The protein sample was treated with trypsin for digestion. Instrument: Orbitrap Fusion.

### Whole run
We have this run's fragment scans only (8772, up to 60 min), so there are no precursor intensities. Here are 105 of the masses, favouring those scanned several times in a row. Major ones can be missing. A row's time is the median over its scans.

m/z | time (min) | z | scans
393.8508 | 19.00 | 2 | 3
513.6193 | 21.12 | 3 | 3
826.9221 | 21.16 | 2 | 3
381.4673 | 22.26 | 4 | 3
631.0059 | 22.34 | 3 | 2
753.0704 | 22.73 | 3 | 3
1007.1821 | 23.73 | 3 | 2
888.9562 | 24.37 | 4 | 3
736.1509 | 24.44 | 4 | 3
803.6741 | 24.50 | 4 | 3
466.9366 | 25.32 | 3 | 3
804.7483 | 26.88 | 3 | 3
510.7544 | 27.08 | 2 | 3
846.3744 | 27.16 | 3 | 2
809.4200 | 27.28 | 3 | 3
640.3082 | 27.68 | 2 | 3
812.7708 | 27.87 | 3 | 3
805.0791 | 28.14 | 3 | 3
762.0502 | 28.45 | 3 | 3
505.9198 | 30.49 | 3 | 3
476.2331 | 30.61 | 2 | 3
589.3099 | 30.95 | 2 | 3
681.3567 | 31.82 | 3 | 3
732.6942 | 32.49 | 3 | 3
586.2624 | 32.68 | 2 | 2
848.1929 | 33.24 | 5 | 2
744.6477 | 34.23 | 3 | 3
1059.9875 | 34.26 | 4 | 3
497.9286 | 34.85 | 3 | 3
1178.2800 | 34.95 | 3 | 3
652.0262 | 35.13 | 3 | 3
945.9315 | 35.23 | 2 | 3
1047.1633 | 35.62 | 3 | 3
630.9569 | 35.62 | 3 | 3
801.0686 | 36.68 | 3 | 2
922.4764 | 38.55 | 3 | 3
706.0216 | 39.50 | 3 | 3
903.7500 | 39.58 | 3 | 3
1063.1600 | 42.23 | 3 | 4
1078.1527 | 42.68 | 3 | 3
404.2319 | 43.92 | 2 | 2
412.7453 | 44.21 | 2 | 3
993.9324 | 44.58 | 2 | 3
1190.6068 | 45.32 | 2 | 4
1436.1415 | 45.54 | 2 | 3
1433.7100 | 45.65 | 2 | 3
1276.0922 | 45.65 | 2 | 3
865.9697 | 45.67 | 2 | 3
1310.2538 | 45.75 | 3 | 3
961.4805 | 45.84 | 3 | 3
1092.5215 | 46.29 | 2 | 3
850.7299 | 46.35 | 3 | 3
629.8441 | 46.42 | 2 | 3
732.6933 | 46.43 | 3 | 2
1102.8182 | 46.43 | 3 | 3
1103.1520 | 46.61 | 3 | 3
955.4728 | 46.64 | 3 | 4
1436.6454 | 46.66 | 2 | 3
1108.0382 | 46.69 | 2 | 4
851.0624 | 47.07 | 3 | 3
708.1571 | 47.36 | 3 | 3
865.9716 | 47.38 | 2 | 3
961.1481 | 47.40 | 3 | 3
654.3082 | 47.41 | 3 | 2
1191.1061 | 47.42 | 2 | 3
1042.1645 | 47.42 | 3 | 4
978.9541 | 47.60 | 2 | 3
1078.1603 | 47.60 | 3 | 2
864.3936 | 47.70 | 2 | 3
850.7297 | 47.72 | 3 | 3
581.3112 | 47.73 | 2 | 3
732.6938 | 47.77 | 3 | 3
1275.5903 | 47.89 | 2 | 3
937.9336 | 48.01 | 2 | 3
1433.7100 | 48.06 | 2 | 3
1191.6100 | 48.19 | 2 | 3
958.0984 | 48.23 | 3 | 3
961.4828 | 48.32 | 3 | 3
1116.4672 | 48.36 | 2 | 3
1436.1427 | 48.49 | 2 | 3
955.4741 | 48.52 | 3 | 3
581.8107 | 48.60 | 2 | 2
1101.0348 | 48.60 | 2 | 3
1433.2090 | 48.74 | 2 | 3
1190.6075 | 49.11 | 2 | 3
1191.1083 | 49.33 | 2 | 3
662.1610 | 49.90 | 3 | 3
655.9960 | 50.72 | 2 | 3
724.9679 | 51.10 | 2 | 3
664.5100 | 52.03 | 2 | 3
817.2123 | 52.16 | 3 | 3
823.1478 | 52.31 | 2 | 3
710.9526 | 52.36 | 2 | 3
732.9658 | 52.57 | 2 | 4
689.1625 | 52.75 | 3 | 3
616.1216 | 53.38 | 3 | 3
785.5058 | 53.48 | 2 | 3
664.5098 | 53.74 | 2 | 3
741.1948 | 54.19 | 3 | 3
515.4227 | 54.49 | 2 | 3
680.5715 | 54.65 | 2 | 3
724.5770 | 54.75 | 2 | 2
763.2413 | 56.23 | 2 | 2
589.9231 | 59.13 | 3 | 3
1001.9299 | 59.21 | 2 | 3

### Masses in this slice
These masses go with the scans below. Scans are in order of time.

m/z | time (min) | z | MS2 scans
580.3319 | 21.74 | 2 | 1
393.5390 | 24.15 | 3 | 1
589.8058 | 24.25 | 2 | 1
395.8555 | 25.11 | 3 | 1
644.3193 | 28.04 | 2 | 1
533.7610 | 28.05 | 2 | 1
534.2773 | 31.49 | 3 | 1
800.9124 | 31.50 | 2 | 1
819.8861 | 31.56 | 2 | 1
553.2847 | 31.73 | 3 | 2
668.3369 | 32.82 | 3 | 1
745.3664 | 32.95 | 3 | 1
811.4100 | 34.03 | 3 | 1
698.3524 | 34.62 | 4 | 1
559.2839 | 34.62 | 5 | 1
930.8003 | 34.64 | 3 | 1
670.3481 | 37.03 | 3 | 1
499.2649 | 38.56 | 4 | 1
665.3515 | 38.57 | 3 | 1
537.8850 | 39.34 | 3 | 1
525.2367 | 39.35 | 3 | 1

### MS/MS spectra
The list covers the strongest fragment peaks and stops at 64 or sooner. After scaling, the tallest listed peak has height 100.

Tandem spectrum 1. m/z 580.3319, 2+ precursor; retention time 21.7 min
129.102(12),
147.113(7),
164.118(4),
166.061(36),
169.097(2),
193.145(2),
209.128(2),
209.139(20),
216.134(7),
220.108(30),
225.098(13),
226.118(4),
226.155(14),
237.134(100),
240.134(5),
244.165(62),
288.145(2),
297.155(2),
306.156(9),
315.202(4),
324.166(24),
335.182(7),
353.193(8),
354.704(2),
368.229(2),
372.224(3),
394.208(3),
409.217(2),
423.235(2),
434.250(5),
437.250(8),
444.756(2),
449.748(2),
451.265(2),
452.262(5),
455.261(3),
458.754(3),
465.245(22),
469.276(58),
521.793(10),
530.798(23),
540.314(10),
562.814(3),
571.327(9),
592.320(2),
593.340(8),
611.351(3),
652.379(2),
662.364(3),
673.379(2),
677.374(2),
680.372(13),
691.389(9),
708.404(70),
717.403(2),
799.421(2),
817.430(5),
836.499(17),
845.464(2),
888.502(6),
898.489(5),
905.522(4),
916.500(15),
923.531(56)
Ranked matches:
1. VHSKPAAPGAPK (confidence 99%)
Identified fragments:
- y1, 147.11
- y2, 244.17
- y3, 315.20
- y4, 372.22
- y5, 469.28
- y6, 540.31
- y7, 611.35
- y8, 708.40
- y8 2+, 354.70
- y9, 836.50
- y10, 923.53
- y11 2+, 530.80
- b2, 237.13
- b3, 324.17
- b4, 452.26
- b7, 691.39
- b9, 845.46
- b9 2+, 423.24
- b10, 916.50
- b10 2+, 458.75
- y1-H2O, 129.10
- y2-H2O, 226.16
- y10-H2O, 905.52
- y11-H2O 2+, 521.79
- b3-H2O, 306.16
- b4-H2O, 434.25
- b7-H2O, 673.38
- b10-H2O, 898.49
- b10-H2O 2+, 449.75
- a2, 209.14
- a10, 888.50
- precursor-H2O 2+, 571.33
- int PA, 169.10
- int SK, 216.13
- int HS, 225.10
- int APG, 226.12
- int PAA, 240.13
- int AAPG, 297.16
- int HSK-H2O, 335.18
- int HSK, 353.19
- int KPAA, 368.23
- int PAAPG, 394.21
- int PAAPGA, 465.25

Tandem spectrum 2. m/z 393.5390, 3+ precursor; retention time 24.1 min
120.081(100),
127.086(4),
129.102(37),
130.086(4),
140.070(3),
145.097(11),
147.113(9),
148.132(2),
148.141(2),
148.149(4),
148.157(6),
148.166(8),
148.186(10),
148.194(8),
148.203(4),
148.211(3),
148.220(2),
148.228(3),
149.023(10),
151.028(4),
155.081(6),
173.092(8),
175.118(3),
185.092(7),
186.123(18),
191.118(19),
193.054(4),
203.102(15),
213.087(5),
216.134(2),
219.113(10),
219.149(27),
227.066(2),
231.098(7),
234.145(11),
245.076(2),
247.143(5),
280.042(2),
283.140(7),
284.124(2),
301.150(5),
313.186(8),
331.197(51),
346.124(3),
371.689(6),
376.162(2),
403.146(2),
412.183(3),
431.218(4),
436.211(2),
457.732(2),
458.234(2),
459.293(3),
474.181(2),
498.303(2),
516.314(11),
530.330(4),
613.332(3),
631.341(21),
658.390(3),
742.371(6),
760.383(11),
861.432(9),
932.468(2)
Ranked matches:
1. VFATEDGKPSK (confidence 99%)
Identified fragments:
- y1, 147.11
- y2, 234.15
- y3, 331.20
- y4, 459.29
- y5, 516.31
- y6, 631.34
- y7, 760.38
- y8, 861.43
- y8 2+, 431.22
- y9, 932.47
- b2, 247.14
- y1-H2O, 129.10
- y1-NH3, 130.09
- y2-H2O, 216.13
- y3-H2O, 313.19
- y5-H2O, 498.30
- y6-H2O, 613.33
- y7-H2O, 742.37
- y7-H2O 2+, 371.69
- y9-H2O 2+, 457.73
- a2, 219.15
- int AT-CO, 145.10
- int AT-H2O, 155.08
- int AT, 173.09
- int PS, 185.09
- int GK, 186.12
- int FA-CO, 191.12
- int TE-CO, 203.10
- int TE-H2O, 213.09
- int FA, 219.11
- int ED-H2O, 227.07
- int TE, 231.10
- int ED, 245.08
- int DGK, 301.15
- int TED, 346.12
- int TEDG, 403.15
- Imm-F, 120.08

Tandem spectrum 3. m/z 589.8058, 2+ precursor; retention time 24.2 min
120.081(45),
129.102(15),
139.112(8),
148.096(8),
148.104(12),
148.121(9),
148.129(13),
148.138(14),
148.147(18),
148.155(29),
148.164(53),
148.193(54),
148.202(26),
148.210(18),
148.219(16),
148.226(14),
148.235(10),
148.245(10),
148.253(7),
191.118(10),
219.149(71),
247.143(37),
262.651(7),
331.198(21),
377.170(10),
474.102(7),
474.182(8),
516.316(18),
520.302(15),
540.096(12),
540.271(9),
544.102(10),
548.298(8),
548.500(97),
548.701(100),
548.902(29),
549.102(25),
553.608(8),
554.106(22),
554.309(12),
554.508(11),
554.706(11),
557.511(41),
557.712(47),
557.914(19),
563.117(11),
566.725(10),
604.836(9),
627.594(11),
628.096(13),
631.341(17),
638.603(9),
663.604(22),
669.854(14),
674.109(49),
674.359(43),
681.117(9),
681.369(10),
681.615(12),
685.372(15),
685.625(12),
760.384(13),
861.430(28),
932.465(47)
Same neutral mass as scan 2, at another charge and at about the same time. The peaks in common include scan 2's b2, y3, y5, y6, y7, y8 and y9.
Ranked matches:
1. VFATEDGKPSK (confidence 99%)
Identified fragments:
- y3, 331.20
- y5, 516.32
- y6, 631.34
- y7, 760.38
- y8, 861.43
- y9, 932.47
- y10 2+, 540.27
- b2, 247.14
- y1-H2O, 129.10
- a2, 219.15
- Imm-F, 120.08

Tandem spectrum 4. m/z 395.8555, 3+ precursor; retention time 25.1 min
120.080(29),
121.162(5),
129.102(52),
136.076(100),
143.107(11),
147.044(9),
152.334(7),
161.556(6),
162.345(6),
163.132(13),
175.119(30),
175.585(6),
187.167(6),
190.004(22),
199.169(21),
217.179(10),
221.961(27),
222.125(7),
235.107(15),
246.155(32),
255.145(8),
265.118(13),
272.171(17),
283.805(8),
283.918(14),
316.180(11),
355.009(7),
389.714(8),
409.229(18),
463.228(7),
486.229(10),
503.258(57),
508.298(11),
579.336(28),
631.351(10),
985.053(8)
Ranked matches:
1. YEDFKQEAR (confidence 99%)
Identified fragments:
- y1, 175.12
- y2, 246.16
- y4, 503.26
- y5, 631.35
- y5 2+, 316.18
- y6 2+, 389.71
- y4-NH3, 486.23
- a2, 265.12
- Imm-F, 120.08
- Imm-Y, 136.08

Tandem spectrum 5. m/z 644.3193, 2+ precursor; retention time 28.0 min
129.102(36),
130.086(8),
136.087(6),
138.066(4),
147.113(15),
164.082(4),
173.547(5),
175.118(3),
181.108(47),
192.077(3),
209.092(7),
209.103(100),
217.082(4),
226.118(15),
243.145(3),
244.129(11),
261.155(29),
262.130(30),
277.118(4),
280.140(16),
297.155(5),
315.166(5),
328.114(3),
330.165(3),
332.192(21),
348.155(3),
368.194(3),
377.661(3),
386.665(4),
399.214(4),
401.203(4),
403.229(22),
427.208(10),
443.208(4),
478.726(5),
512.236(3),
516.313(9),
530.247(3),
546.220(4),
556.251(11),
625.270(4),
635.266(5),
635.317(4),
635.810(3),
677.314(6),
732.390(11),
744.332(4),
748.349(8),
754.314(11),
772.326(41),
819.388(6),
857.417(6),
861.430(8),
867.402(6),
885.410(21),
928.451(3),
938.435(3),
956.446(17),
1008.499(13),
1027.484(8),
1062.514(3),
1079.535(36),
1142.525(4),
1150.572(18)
Ranked matches:
1. HAAFESELAANK (confidence 99%)
Identified fragments:
- y1, 147.11
- y2, 261.16
- y3, 332.19
- y4, 403.23
- y5, 516.31
- y7, 732.39
- y8, 861.43
- y9, 1008.50
- y10, 1079.54
- y11, 1150.57
- b2, 209.10
- b3, 280.14
- b4, 427.21
- b5, 556.25
- b7, 772.33
- b7 2+, 386.67
- b8, 885.41
- b8 2+, 443.21
- b9, 956.45
- b9 2+, 478.73
- b10, 1027.48
- y1-H2O, 129.10
- y1-NH3, 130.09
- y2-H2O, 243.15
- y2-NH3, 244.13
- y3-NH3, 315.17
- y10-NH3, 1062.51
- b3-H2O, 262.13
- b6-H2O, 625.27
- b7-H2O, 754.31
- b7-H2O 2+, 377.66
- b8-H2O, 867.40
- b9-H2O, 938.44
- a2, 181.11
- a4, 399.21
- a7, 744.33
- a8, 857.42
- a9, 928.45
- precursor-H2O 2+, 635.32
- precursor-NH3 2+, 635.81
- int ES, 217.08
- int FE, 277.12
- int SEL, 330.17
- int AFE, 348.16
- int SELA, 401.20

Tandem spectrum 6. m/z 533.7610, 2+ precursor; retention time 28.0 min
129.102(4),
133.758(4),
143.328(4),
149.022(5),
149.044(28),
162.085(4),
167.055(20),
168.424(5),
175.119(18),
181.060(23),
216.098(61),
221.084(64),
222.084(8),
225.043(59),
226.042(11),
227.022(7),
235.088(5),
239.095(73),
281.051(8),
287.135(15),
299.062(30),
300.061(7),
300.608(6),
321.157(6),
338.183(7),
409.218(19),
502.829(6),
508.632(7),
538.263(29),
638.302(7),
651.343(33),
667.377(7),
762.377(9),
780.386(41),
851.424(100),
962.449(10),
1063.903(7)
Ranked matches:
1. SQAEIEAYR (confidence 99%)
Identified fragments:
- y1, 175.12
- y2, 338.18
- y3, 409.22
- y4, 538.26
- y5, 651.34
- y6, 780.39
- y7, 851.42
- b2, 216.10
- b3, 287.14
- y2-NH3, 321.16
- y6-H2O, 762.38
- y8-NH3, 962.45

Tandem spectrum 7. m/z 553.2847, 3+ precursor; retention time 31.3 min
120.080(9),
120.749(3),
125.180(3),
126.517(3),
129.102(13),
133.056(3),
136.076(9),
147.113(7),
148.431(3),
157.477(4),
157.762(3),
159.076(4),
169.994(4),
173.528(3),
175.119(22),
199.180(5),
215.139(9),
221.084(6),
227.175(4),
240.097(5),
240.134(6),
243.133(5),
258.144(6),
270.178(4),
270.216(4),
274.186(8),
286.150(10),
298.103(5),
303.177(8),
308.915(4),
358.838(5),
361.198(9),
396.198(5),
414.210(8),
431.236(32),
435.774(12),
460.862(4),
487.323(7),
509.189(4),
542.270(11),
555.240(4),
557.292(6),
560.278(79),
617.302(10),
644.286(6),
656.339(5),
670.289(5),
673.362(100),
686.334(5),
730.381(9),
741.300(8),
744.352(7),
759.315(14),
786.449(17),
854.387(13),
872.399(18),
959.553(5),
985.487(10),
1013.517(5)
Ranked matches:
1. EKEE(+57.02)ADLLLEQQR (confidence 35%)
2. EKE(+57.02)EADLLLEQQR (confidence 35%)
Same sequence; the site is what is uncertain.
Identified fragments under the best match:
- y1, 175.12
- y2, 303.18
- y3, 431.24
- y4, 560.28
- y5, 673.36
- y6, 786.45
- b2, 258.14
- b5, 644.29
- b6, 759.32
- b7, 872.40
- b8, 985.49
- y2-NH3, 286.15
- y3-NH3, 414.21
- y4-H2O, 542.27
- y5-NH3, 656.34
- b2-H2O, 240.13
- b4-H2O, 555.24
- b6-H2O, 741.30
- b7-H2O, 854.39
- int LL-CO, 199.18
- int LE-CO, 215.14
- int LL, 227.18
- int LE, 243.13

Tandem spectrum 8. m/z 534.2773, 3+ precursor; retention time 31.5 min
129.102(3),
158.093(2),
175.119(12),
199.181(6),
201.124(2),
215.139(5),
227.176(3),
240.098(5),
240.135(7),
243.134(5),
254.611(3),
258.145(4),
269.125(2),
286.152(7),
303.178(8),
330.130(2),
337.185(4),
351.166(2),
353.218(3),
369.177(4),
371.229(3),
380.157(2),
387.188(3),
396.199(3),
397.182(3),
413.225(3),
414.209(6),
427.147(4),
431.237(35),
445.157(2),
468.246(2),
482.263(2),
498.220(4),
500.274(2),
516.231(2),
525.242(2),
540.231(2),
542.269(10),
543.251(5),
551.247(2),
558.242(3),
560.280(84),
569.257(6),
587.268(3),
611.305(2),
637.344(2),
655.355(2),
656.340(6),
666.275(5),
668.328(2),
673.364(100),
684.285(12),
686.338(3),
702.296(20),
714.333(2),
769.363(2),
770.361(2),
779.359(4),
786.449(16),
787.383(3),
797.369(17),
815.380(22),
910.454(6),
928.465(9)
Ranked matches:
1. EKEEADLLLEQQR (confidence 99%)
Identified fragments:
- y1, 175.12
- y2, 303.18
- y3, 431.24
- y4, 560.28
- y5, 673.36
- y5 2+, 337.19
- y6, 786.45
- b2, 258.15
- b3, 387.19
- b4, 516.23
- b5, 587.27
- b6, 702.30
- b7, 815.38
- b8, 928.47
- y1-NH3, 158.09
- y2-NH3, 286.15
- y3-H2O, 413.23
- y3-NH3, 414.21
- y4-H2O, 542.27
- y4-NH3, 543.25
- y5-H2O, 655.36
- y5-NH3, 656.34
- b2-H2O, 240.14
- b3-H2O, 369.18
- b4-H2O, 498.22
- b5-H2O, 569.26
- b6-H2O, 684.29
- b7-H2O, 797.37
- b8-H2O, 910.45
- a7, 787.38
- int LL-CO, 199.18
- int LE-CO, 215.14
- int LL, 227.18
- int LE, 243.13
- int EEA, 330.13
- int EEAD, 445.16

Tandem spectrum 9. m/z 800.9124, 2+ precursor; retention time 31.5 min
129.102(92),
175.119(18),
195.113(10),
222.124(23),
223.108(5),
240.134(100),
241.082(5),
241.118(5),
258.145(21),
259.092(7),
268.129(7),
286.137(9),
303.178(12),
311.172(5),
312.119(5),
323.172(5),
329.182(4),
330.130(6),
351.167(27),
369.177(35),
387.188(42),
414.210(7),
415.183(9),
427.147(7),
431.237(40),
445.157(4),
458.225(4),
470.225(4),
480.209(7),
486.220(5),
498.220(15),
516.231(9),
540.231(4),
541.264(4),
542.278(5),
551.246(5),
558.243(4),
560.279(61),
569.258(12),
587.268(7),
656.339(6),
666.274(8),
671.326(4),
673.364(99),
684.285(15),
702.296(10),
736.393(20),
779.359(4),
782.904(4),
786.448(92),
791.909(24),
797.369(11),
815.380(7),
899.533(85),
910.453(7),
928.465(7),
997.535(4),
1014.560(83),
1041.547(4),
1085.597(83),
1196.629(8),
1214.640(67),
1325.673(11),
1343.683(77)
The same neutral mass as scan 8, in a different charge state and at about the same time. The peaks in common include scan 8's b7, b8, y1, y2, y3, y4, y5 and y6.
Ranked matches:
1. EKEEADLLLEQQR (confidence 99%)
Identified fragments:
- y1, 175.12
- y2, 303.18
- y3, 431.24
- y4, 560.28
- y5, 673.36
- y6, 786.45
- y7, 899.53
- y8, 1014.56
- y9, 1085.60
- y10, 1214.64
- y11, 1343.68
- y12 2+, 736.39
- b2, 258.15
- b3, 387.19
- b4, 516.23
- b5, 587.27
- b6, 702.30
- b7, 815.38
- b8, 928.47
- b9, 1041.55
- y3-NH3, 414.21
- y5-NH3, 656.34
- y8-NH3, 997.54
- y10-H2O, 1196.63
- y11-H2O, 1325.67
- b2-H2O, 240.13
- b2-NH3, 241.12
- b3-H2O, 369.18
- b4-H2O, 498.22
- b5-H2O, 569.26
- b6-H2O, 684.29
- b7-H2O, 797.37
- b8-H2O, 910.45
- precursor-H2O 2+, 791.91
- int EE-H2O, 241.08
- int EE, 259.09
- int EEA-H2O, 312.12
- int EEA, 330.13
- int EEAD, 445.16
- int KEEA, 458.23

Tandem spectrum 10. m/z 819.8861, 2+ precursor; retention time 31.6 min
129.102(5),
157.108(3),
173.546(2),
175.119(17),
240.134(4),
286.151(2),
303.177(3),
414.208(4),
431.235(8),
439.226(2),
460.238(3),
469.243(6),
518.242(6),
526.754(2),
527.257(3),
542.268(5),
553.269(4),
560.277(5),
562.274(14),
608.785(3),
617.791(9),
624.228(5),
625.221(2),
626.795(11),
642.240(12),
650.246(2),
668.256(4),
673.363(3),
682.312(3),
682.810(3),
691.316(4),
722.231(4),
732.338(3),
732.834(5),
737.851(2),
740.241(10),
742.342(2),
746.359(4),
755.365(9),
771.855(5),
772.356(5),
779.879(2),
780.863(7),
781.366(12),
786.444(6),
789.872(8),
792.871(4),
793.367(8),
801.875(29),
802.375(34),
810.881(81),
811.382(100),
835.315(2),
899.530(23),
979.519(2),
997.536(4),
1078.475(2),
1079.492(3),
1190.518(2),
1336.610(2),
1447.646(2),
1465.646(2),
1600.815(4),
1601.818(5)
Against scan 9, the neutral mass is about 37.95 Da heavier. Shared peaks include scan 9's y1, y2, y3, y4, y5, y6 and y7. Moved by the same mass, divided by the ion's charge: scan 9's b6 to 740.24, b9 to 1079.49, y12 2+ to 755.37.
Ranked matches:
1. EKEEADLLLEQQR + a calcium ion in place of two protons (+37.947 Da) (site open) (confidence 90%)
Identified fragments:
- y1, 175.12
- y2, 303.18
- y3, 431.24
- y4, 560.28
- y5, 673.36
- y6, 786.44
- y7, 899.53
- y8 2+, 526.75
- y9 2+, 562.27
- y10 2+, 626.80
- y11 2+, 691.32
- y12 2+, 755.37
- b6, 740.24
- b9, 1079.49
- b12 2+, 732.83
- y1-H2O, 157.11
- y2-NH3, 286.15
- y3-NH3, 414.21
- y4-H2O, 542.27
- y8-NH3 2+, 518.24
- y9-H2O 2+, 553.27
- y10-H2O 2+, 617.79
- y11-H2O 2+, 682.31
- y12-H2O 2+, 746.36
- b2-H2O, 240.13
- b6-H2O, 722.23
- b7-H2O, 835.32
- b10-H2O, 1190.52
- precursor-H2O 2+, 810.88
- y8 2+ M+1, 527.26
- y11-H2O 2+ M+1, 682.81
- precursor-H2O 2+ M+1, 811.38

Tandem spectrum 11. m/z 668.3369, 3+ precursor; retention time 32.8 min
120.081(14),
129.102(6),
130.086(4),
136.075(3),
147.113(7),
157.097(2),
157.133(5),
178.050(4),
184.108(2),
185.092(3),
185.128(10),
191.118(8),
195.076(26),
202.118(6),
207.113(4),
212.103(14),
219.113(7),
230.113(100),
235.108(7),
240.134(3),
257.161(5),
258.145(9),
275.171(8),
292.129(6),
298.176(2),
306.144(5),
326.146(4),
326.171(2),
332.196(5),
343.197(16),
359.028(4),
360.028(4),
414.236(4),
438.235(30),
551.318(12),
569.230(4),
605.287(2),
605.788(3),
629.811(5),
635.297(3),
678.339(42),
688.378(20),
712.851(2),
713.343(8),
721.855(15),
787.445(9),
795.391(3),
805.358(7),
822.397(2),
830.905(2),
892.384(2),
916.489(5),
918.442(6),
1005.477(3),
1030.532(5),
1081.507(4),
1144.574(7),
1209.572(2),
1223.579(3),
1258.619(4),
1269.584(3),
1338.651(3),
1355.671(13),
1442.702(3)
Ranked matches:
1. TQIAFSPNNNEVHIYQK (confidence 99%)
Identified fragments:
- y1, 147.11
- y2, 275.17
- y3, 438.24
- y4, 551.32
- y5, 688.38
- y6, 787.45
- y7, 916.49
- y8, 1030.53
- y9, 1144.57
- y10, 1258.62
- y10 2+, 629.81
- y11, 1355.67
- y11 2+, 678.34
- y12, 1442.70
- y12 2+, 721.86
- y13 2+, 795.39
- y14 2+, 830.91
- b2, 230.11
- b3, 343.20
- b4, 414.24
- y1-H2O, 129.10
- y1-NH3, 130.09
- y2-H2O, 257.16
- y2-NH3, 258.15
- y11-NH3, 1338.65
- y12-H2O 2+, 712.85
- y12-NH3 2+, 713.34
- y14-NH3 2+, 822.40
- b2-H2O, 212.10
- b3-NH3, 326.17
- a2, 202.12
- int SP-CO, 157.10
- int IA-CO, 157.13
- int SP, 185.09
- int IA, 185.13
- int AF-CO, 191.12
- int FS-CO, 207.11
- int AF, 219.11
- int FS, 235.11
- int YQ, 292.13
- int AFS, 306.14
- int PNN, 326.15
- int IAF, 332.20
- int PNNNE, 569.23
- Imm-F, 120.08
- Imm-Y, 136.08

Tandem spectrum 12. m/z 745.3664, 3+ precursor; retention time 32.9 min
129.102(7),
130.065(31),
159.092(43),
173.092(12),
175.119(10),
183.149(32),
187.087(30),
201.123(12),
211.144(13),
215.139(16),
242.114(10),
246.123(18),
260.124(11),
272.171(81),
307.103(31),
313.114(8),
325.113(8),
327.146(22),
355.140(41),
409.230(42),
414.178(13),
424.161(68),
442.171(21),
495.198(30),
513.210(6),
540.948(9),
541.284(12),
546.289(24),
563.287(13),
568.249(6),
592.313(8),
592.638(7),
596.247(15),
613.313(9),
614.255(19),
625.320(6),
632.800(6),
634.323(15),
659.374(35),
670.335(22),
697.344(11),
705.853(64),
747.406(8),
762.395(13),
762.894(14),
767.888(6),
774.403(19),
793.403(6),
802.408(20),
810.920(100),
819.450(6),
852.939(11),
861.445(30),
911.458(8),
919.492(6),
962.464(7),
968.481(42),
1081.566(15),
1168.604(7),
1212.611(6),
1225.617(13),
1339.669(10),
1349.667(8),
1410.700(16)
Ranked matches: no confident match

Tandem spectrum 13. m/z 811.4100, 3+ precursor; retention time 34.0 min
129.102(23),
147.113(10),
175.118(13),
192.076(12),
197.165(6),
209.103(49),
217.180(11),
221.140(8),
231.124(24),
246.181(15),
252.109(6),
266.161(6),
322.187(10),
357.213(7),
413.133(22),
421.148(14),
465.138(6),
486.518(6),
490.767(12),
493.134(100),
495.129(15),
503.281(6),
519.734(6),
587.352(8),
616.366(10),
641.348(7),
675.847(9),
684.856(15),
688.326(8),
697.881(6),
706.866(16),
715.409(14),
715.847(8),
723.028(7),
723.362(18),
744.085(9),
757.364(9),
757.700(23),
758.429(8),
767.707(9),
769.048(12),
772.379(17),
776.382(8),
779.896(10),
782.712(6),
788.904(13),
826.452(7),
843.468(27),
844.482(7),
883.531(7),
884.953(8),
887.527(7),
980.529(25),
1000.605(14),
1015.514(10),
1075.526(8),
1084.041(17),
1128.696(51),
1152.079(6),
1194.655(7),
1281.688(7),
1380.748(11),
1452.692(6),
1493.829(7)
Ranked matches:
1. KHHNFMQDLSTLHQQVEAIR (confidence 99%)
Identified fragments:
- y1, 175.12
- y5, 587.35
- y6, 715.41
- y7, 843.47
- y8, 980.53
- y8 2+, 490.77
- y10, 1194.66
- y11, 1281.69
- y11 2+, 641.35
- y12 2+, 697.88
- y15 2+, 884.95
- y17 2+, 1015.51
- y18 2+, 1084.04
- y18 3+, 723.03
- b2, 266.16
- b8 2+, 519.73
- b12, 1452.69
- y7-NH3, 826.45
- y18-NH3 2+, 1075.53
- y18 3+ M+1, 723.36

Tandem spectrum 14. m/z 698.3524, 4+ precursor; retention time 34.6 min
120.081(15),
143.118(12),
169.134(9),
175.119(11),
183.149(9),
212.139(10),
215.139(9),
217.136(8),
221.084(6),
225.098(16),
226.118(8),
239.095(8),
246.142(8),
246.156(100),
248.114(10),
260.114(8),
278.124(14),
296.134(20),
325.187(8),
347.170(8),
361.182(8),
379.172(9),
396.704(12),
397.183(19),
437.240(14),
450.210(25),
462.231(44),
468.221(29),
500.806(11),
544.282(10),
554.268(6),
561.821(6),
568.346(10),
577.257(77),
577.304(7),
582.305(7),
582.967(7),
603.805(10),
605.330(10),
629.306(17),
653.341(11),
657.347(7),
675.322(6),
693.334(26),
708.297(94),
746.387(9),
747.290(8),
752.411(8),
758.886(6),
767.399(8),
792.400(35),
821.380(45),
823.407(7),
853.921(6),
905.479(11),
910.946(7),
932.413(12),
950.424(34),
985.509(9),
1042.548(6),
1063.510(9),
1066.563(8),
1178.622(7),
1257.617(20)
Ranked matches:
1. ASHTAPQVLFSHKEPPLELMDTDAR (confidence 99%)
Identified fragments:
- y1, 175.12
- y2, 246.16
- y3, 361.18
- y4, 462.23
- y5, 577.26
- y6, 708.30
- y7, 821.38
- y8, 950.42
- y9, 1063.51
- y11, 1257.62
- y11 2+, 629.31
- b3, 296.13
- b4, 397.18
- b5, 468.22
- b7, 693.33
- b7 2+, 347.17
- b8, 792.40
- b8 2+, 396.70
- b9, 905.48
- b14 2+, 767.40
- b15 3+, 544.28
- b18 2+, 985.51
- b18 3+, 657.35
- y8-H2O, 932.41
- b3-H2O, 278.12
- b4-H2O, 379.17
- b5-H2O, 450.21
- b7-H2O, 675.32
- b14-NH3 2+, 758.89
- int SH, 225.10
- int PQ, 226.12
- int PQV, 325.19
- int EPPL, 437.24
- Imm-F, 120.08

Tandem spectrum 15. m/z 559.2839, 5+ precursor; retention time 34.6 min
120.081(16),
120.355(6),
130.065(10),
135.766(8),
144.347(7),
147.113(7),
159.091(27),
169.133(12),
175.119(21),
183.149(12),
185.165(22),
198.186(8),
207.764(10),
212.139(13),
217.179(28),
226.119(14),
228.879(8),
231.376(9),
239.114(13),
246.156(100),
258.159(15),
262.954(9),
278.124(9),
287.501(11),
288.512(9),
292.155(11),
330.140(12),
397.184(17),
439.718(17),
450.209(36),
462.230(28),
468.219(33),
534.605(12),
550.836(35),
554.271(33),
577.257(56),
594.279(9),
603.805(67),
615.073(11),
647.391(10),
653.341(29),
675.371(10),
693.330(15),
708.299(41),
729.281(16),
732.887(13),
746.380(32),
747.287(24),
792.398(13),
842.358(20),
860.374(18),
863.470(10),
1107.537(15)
Ranked matches:
1. ASHTAPQVLFSHKEPPLELMDTDAR isolated at M+2 (confidence 90%)
Identified fragments:
- y1, 175.12
- y2, 246.16
- y4, 462.23
- y5, 577.26
- y6, 708.30
- b4, 397.18
- b5, 468.22
- b7, 693.33
- b8, 792.40
- b3-H2O, 278.12
- b5-H2O, 450.21
- Imm-F, 120.08

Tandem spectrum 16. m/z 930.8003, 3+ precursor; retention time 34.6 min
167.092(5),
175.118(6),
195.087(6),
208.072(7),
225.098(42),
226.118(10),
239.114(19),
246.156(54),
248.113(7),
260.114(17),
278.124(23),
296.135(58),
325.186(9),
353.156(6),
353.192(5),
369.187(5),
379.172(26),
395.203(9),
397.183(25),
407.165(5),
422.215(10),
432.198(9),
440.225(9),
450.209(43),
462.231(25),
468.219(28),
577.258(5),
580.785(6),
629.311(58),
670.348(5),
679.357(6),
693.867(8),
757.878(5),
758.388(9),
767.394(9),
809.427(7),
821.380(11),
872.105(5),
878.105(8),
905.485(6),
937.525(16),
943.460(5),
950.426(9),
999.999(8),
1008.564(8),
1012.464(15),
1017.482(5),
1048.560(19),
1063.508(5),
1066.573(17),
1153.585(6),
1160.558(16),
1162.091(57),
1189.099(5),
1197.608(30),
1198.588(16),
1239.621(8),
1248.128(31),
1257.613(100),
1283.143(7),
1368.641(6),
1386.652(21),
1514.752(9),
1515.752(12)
The same neutral mass as scan 14, in a different charge state and at about the same time. Shared peaks include scan 14's y2, y4, y5, y7, y8, y9, y11 and y11 2+.
Ranked matches:
1. ASHTAPQVLFSHKEPPLELMDTDAR (confidence 99%)
Identified fragments:
- y1, 175.12
- y2, 246.16
- y4, 462.23
- y5, 577.26
- y7, 821.38
- y8, 950.43
- y9, 1063.51
- y10, 1160.56
- y10 2+, 580.79
- y11, 1257.61
- y11 2+, 629.31
- y12, 1386.65
- y13, 1514.75
- y13 2+, 757.88
- y16 2+, 943.46
- y17 2+, 1000.00
- y20 2+, 1162.09
- y21 2+, 1197.61
- y22 2+, 1248.13
- y23 3+, 878.11
- b3, 296.14
- b4, 397.18
- b5, 468.22
- b9, 905.49
- b14 2+, 767.39
- y12-H2O, 1368.64
- y20-NH3 2+, 1153.59
- y21-NH3 2+, 1189.10
- b3-H2O, 278.12
- b4-H2O, 379.17
- b5-H2O, 450.21
- b13-H2O 2+, 693.87
- b14-H2O 2+, 758.39
- a4, 369.19
- a5, 440.23
- int SH, 225.10
- int PQ, 226.12
- int HT, 239.11
- int PQV, 325.19
- int SHK, 353.19
- int HKE, 395.20
- y13 M+1, 1515.75

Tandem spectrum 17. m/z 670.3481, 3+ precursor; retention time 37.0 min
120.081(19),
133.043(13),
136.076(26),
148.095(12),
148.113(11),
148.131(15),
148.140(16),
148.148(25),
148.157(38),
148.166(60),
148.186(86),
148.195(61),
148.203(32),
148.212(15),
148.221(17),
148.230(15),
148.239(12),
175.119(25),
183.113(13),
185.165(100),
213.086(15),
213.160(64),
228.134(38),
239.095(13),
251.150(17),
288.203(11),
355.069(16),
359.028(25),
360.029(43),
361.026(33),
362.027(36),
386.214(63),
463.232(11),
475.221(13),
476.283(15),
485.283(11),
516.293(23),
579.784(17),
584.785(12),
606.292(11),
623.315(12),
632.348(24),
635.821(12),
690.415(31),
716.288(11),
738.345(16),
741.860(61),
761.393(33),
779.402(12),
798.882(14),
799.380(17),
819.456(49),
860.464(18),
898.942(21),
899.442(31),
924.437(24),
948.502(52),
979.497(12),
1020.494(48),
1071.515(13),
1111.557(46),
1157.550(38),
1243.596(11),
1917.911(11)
Ranked matches:
1. IVLSNPDLHC(+57.02)VEFVPNR (confidence 99%)
Identified fragments:
- y1, 175.12
- y3, 386.21
- y4, 485.28
- y5, 632.35
- y6, 761.39
- y7, 860.46
- y8, 1020.49
- y9, 1157.55
- y10 2+, 635.82
- y12 2+, 741.86
- y13 2+, 798.88
- y15 2+, 898.94
- b2, 213.16
- a2, 185.17
- int PDLH, 463.23
- Imm-F, 120.08
- Imm-C(cam), 133.04
- y13 2+ M+1, 799.38
- y15 2+ M+1, 899.44

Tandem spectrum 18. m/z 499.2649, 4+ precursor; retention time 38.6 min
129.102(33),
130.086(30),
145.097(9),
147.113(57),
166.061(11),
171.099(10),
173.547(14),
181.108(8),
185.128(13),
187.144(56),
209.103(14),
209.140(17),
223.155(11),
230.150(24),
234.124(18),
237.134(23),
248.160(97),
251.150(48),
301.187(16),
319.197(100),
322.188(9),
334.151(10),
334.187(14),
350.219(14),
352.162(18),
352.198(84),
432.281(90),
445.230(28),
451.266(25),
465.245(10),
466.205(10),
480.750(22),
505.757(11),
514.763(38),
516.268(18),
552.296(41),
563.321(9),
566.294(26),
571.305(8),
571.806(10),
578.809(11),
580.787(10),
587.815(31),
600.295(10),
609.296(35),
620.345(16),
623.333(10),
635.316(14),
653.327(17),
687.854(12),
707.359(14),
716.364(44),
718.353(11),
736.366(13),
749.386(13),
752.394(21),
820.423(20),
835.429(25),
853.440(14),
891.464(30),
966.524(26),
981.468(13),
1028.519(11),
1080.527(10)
Ranked matches:
1. TIHVDSTVLHAAEGMLATK (confidence 99%)
Identified fragments:
- y1, 147.11
- y2, 248.16
- y3, 319.20
- y4, 432.28
- y5, 563.32
- y6, 620.35
- y7, 749.39
- y8, 820.42
- y9, 891.46
- y10, 1028.52
- y10 2+, 514.76
- y11 2+, 571.31
- b3, 352.20
- b4, 451.27
- b5, 566.29
- b6, 653.33
- b8, 853.44
- b9, 966.52
- b10 2+, 552.30
- b11 2+, 587.82
- b12 2+, 623.33
- b13 2+, 687.85
- b14 2+, 716.36
- y1-H2O, 129.10
- y1-NH3, 130.09
- y2-H2O, 230.15
- y3-H2O, 301.19
- y10-H2O 2+, 505.76
- b3-H2O, 334.19
- b6-H2O, 635.32
- b7-H2O, 736.37
- b8-H2O, 835.43
- b11-H2O 2+, 578.81
- b14-H2O 2+, 707.36
- a2, 187.14
- int HA-CO, 181.11
- int LA, 185.13
- int HA, 209.10
- int HV-CO, 209.14
- int IH-CO, 223.16
- int HV, 237.13
- int IH, 251.15
- int LHA, 322.19
- int IHV, 350.22
- int HVD, 352.16
- int IHVD, 465.25
- y11 2+ M+1, 571.81

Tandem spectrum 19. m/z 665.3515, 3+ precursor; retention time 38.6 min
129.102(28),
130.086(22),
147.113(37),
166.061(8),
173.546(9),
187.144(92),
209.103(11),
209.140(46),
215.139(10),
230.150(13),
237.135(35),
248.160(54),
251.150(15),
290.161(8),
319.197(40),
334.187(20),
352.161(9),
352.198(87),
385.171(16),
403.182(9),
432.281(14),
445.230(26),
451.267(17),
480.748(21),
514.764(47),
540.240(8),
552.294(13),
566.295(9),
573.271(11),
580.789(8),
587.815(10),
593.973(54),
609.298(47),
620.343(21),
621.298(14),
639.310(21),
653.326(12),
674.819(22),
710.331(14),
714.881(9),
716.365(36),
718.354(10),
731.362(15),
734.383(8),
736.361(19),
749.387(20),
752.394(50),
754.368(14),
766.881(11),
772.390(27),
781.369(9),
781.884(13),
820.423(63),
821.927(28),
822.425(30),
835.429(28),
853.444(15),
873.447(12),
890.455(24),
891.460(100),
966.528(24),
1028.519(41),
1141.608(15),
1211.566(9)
The same neutral mass as scan 18, at another charge and at about the same time. Recurring here: scan 18's y3, y4, y6, y7, y8, y9, y10 and y10 2+.
Ranked matches:
1. TIHVDSTVLHAAEGMLATK (confidence 99%)
Identified fragments:
- y1, 147.11
- y2, 248.16
- y3, 319.20
- y4, 432.28
- y6, 620.34
- y7, 749.39
- y8, 820.42
- y9, 891.46
- y10, 1028.52
- y10 2+, 514.76
- y11, 1141.61
- y14 2+, 714.88
- y15 2+, 772.39
- y16 2+, 821.93
- y17 2+, 890.46
- y17 3+, 593.97
- b2, 215.14
- b3, 352.20
- b4, 451.27
- b5, 566.30
- b6, 653.33
- b7, 754.37
- b8, 853.44
- b9, 966.53
- b10 2+, 552.29
- b11 2+, 587.82
- b14 2+, 716.37
- b15 2+, 781.88
- y1-H2O, 129.10
- y1-NH3, 130.09
- y2-H2O, 230.15
- y9-H2O, 873.45
- b3-H2O, 334.19
- b7-H2O, 736.36
- b8-H2O, 835.43
- a2, 187.14
- int HA, 209.10
- int HV-CO, 209.14
- int HV, 237.14
- int IH, 251.15
- int HVD, 352.16
- int VDST, 403.18
- y16 2+ M+1, 822.43

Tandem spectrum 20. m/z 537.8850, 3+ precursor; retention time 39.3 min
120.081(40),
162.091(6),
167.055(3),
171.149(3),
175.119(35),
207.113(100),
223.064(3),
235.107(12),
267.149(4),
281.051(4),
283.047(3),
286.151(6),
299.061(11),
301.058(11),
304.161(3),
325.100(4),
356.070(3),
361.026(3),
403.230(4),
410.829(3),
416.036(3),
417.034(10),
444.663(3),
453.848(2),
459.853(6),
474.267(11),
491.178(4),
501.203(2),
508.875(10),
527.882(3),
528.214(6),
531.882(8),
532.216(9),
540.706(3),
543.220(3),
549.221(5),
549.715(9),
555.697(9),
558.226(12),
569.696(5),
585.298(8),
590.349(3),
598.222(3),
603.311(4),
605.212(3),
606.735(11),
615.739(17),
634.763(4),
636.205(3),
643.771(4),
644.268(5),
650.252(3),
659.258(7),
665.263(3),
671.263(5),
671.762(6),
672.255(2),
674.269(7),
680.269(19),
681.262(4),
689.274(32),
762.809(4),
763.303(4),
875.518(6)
Ranked matches:
1. SFFDNISC(+57.02)EAVER plus a calcium ion in place of two protons (+37.947 Da), site not determined (confidence 90%)
Identified fragments:
- y1, 175.12
- y2, 304.16
- y3, 403.23
- y4, 474.27
- y7 2+, 444.66
- y8 2+, 501.20
- y9 2+, 558.23
- y10 2+, 615.74
- y10 3+, 410.83
- y11 2+, 689.27
- y11 3+, 459.85
- y12 2+, 762.81
- y12 3+, 508.88
- b2, 235.11
- y2-H2O, 286.15
- y9-H2O 2+, 549.22
- y9-NH3 2+, 549.72
- y10-H2O 2+, 606.74
- y11-H2O 2+, 680.27
- a2, 207.11
- precursor-H2O 3+, 531.88
- Imm-F, 120.08
- precursor-H2O 3+ M+1, 532.22

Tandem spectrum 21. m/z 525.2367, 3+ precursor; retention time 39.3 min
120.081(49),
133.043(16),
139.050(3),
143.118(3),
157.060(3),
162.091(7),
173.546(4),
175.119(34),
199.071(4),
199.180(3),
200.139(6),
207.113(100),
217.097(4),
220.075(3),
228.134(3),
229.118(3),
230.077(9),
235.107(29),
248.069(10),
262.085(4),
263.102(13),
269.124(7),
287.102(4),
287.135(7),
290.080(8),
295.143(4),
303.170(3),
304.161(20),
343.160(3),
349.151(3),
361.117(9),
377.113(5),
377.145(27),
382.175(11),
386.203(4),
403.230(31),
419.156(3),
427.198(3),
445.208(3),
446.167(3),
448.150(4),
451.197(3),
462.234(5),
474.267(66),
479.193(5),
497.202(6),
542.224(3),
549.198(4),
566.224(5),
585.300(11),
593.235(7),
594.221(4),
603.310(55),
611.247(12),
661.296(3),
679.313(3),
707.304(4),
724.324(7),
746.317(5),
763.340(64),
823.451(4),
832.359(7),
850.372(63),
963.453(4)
Relative to scan 20, the neutral mass is about 37.94 Da lighter. The peaks in common include that scan's b2, y1, y2, y3 and y4.
Ranked matches:
1. SFFDNISC(+57.02)EAVER (confidence 99%)
Identified fragments:
- y1, 175.12
- y2, 304.16
- y3, 403.23
- y4, 474.27
- y5, 603.31
- y6, 763.34
- y7, 850.37
- y8, 963.45
- b2, 235.11
- b3, 382.18
- b4, 497.20
- b5, 611.25
- b6, 724.32
- y2-NH3, 287.14
- y3-NH3, 386.20
- y5-H2O, 585.30
- y6-NH3, 746.32
- y7-H2O, 832.36
- y11-H2O 2+, 661.30
- b2-H2O, 217.10
- b4-H2O, 479.19
- b5-H2O, 593.24
- b5-NH3, 594.22
- b6-NH3, 707.30
- a2, 207.11
- int NI-CO, 200.14
- int SC(+57.02)-CO, 220.08
- int NI, 228.13
- int VE, 229.12
- int DN, 230.08
- int SC(+57.02), 248.07
- int C(+57.02)E-CO, 262.09
- int FD, 263.10
- int C(+57.02)E, 290.08
- int FF, 295.14
- int DNI, 343.16
- int C(+57.02)EA, 361.12
- int SC(+57.02)E, 377.11
- int FDN, 377.15
- int SC(+57.02)EA, 448.15
- Imm-F, 120.08
- Imm-C(cam), 133.04

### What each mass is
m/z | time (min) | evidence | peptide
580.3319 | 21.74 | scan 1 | VHSKPAAPGAPK
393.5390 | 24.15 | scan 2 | VFATEDGKPSK
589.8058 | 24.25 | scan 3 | VFATEDGKPSK
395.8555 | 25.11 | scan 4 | YEDFKQEAR
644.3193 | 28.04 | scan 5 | HAAFESELAANK
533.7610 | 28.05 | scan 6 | SQAEIEAYR
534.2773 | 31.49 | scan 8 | EKEEADLLLEQQR
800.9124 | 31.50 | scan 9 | EKEEADLLLEQQR
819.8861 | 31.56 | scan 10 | EKEEADLLLEQQR with a calcium ion in place of two protons (+37.947 Da) (unlocalised)
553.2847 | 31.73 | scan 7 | EKEE(+57.02)ADLLLEQQR (only a guess)
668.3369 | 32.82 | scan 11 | TQIAFSPNNNEVHIYQK
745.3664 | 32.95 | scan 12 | unassigned
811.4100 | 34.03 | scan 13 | KHHNFMQDLSTLHQQVEAIR
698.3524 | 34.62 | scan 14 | ASHTAPQVLFSHKEPPLELMDTDAR
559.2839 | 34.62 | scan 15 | ASHTAPQVLFSHKEPPLELMDTDAR isolated at M+2
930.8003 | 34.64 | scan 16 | ASHTAPQVLFSHKEPPLELMDTDAR
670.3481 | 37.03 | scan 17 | IVLSNPDLHC(+57.02)VEFVPNR
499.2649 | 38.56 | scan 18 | TIHVDSTVLHAAEGMLATK
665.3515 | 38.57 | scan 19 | TIHVDSTVLHAAEGMLATK
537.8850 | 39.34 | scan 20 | SFFDNISC(+57.02)EAVER + a calcium ion in place of two protons (+37.947 Da) (site open)
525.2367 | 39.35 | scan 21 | SFFDNISC(+57.02)EAVER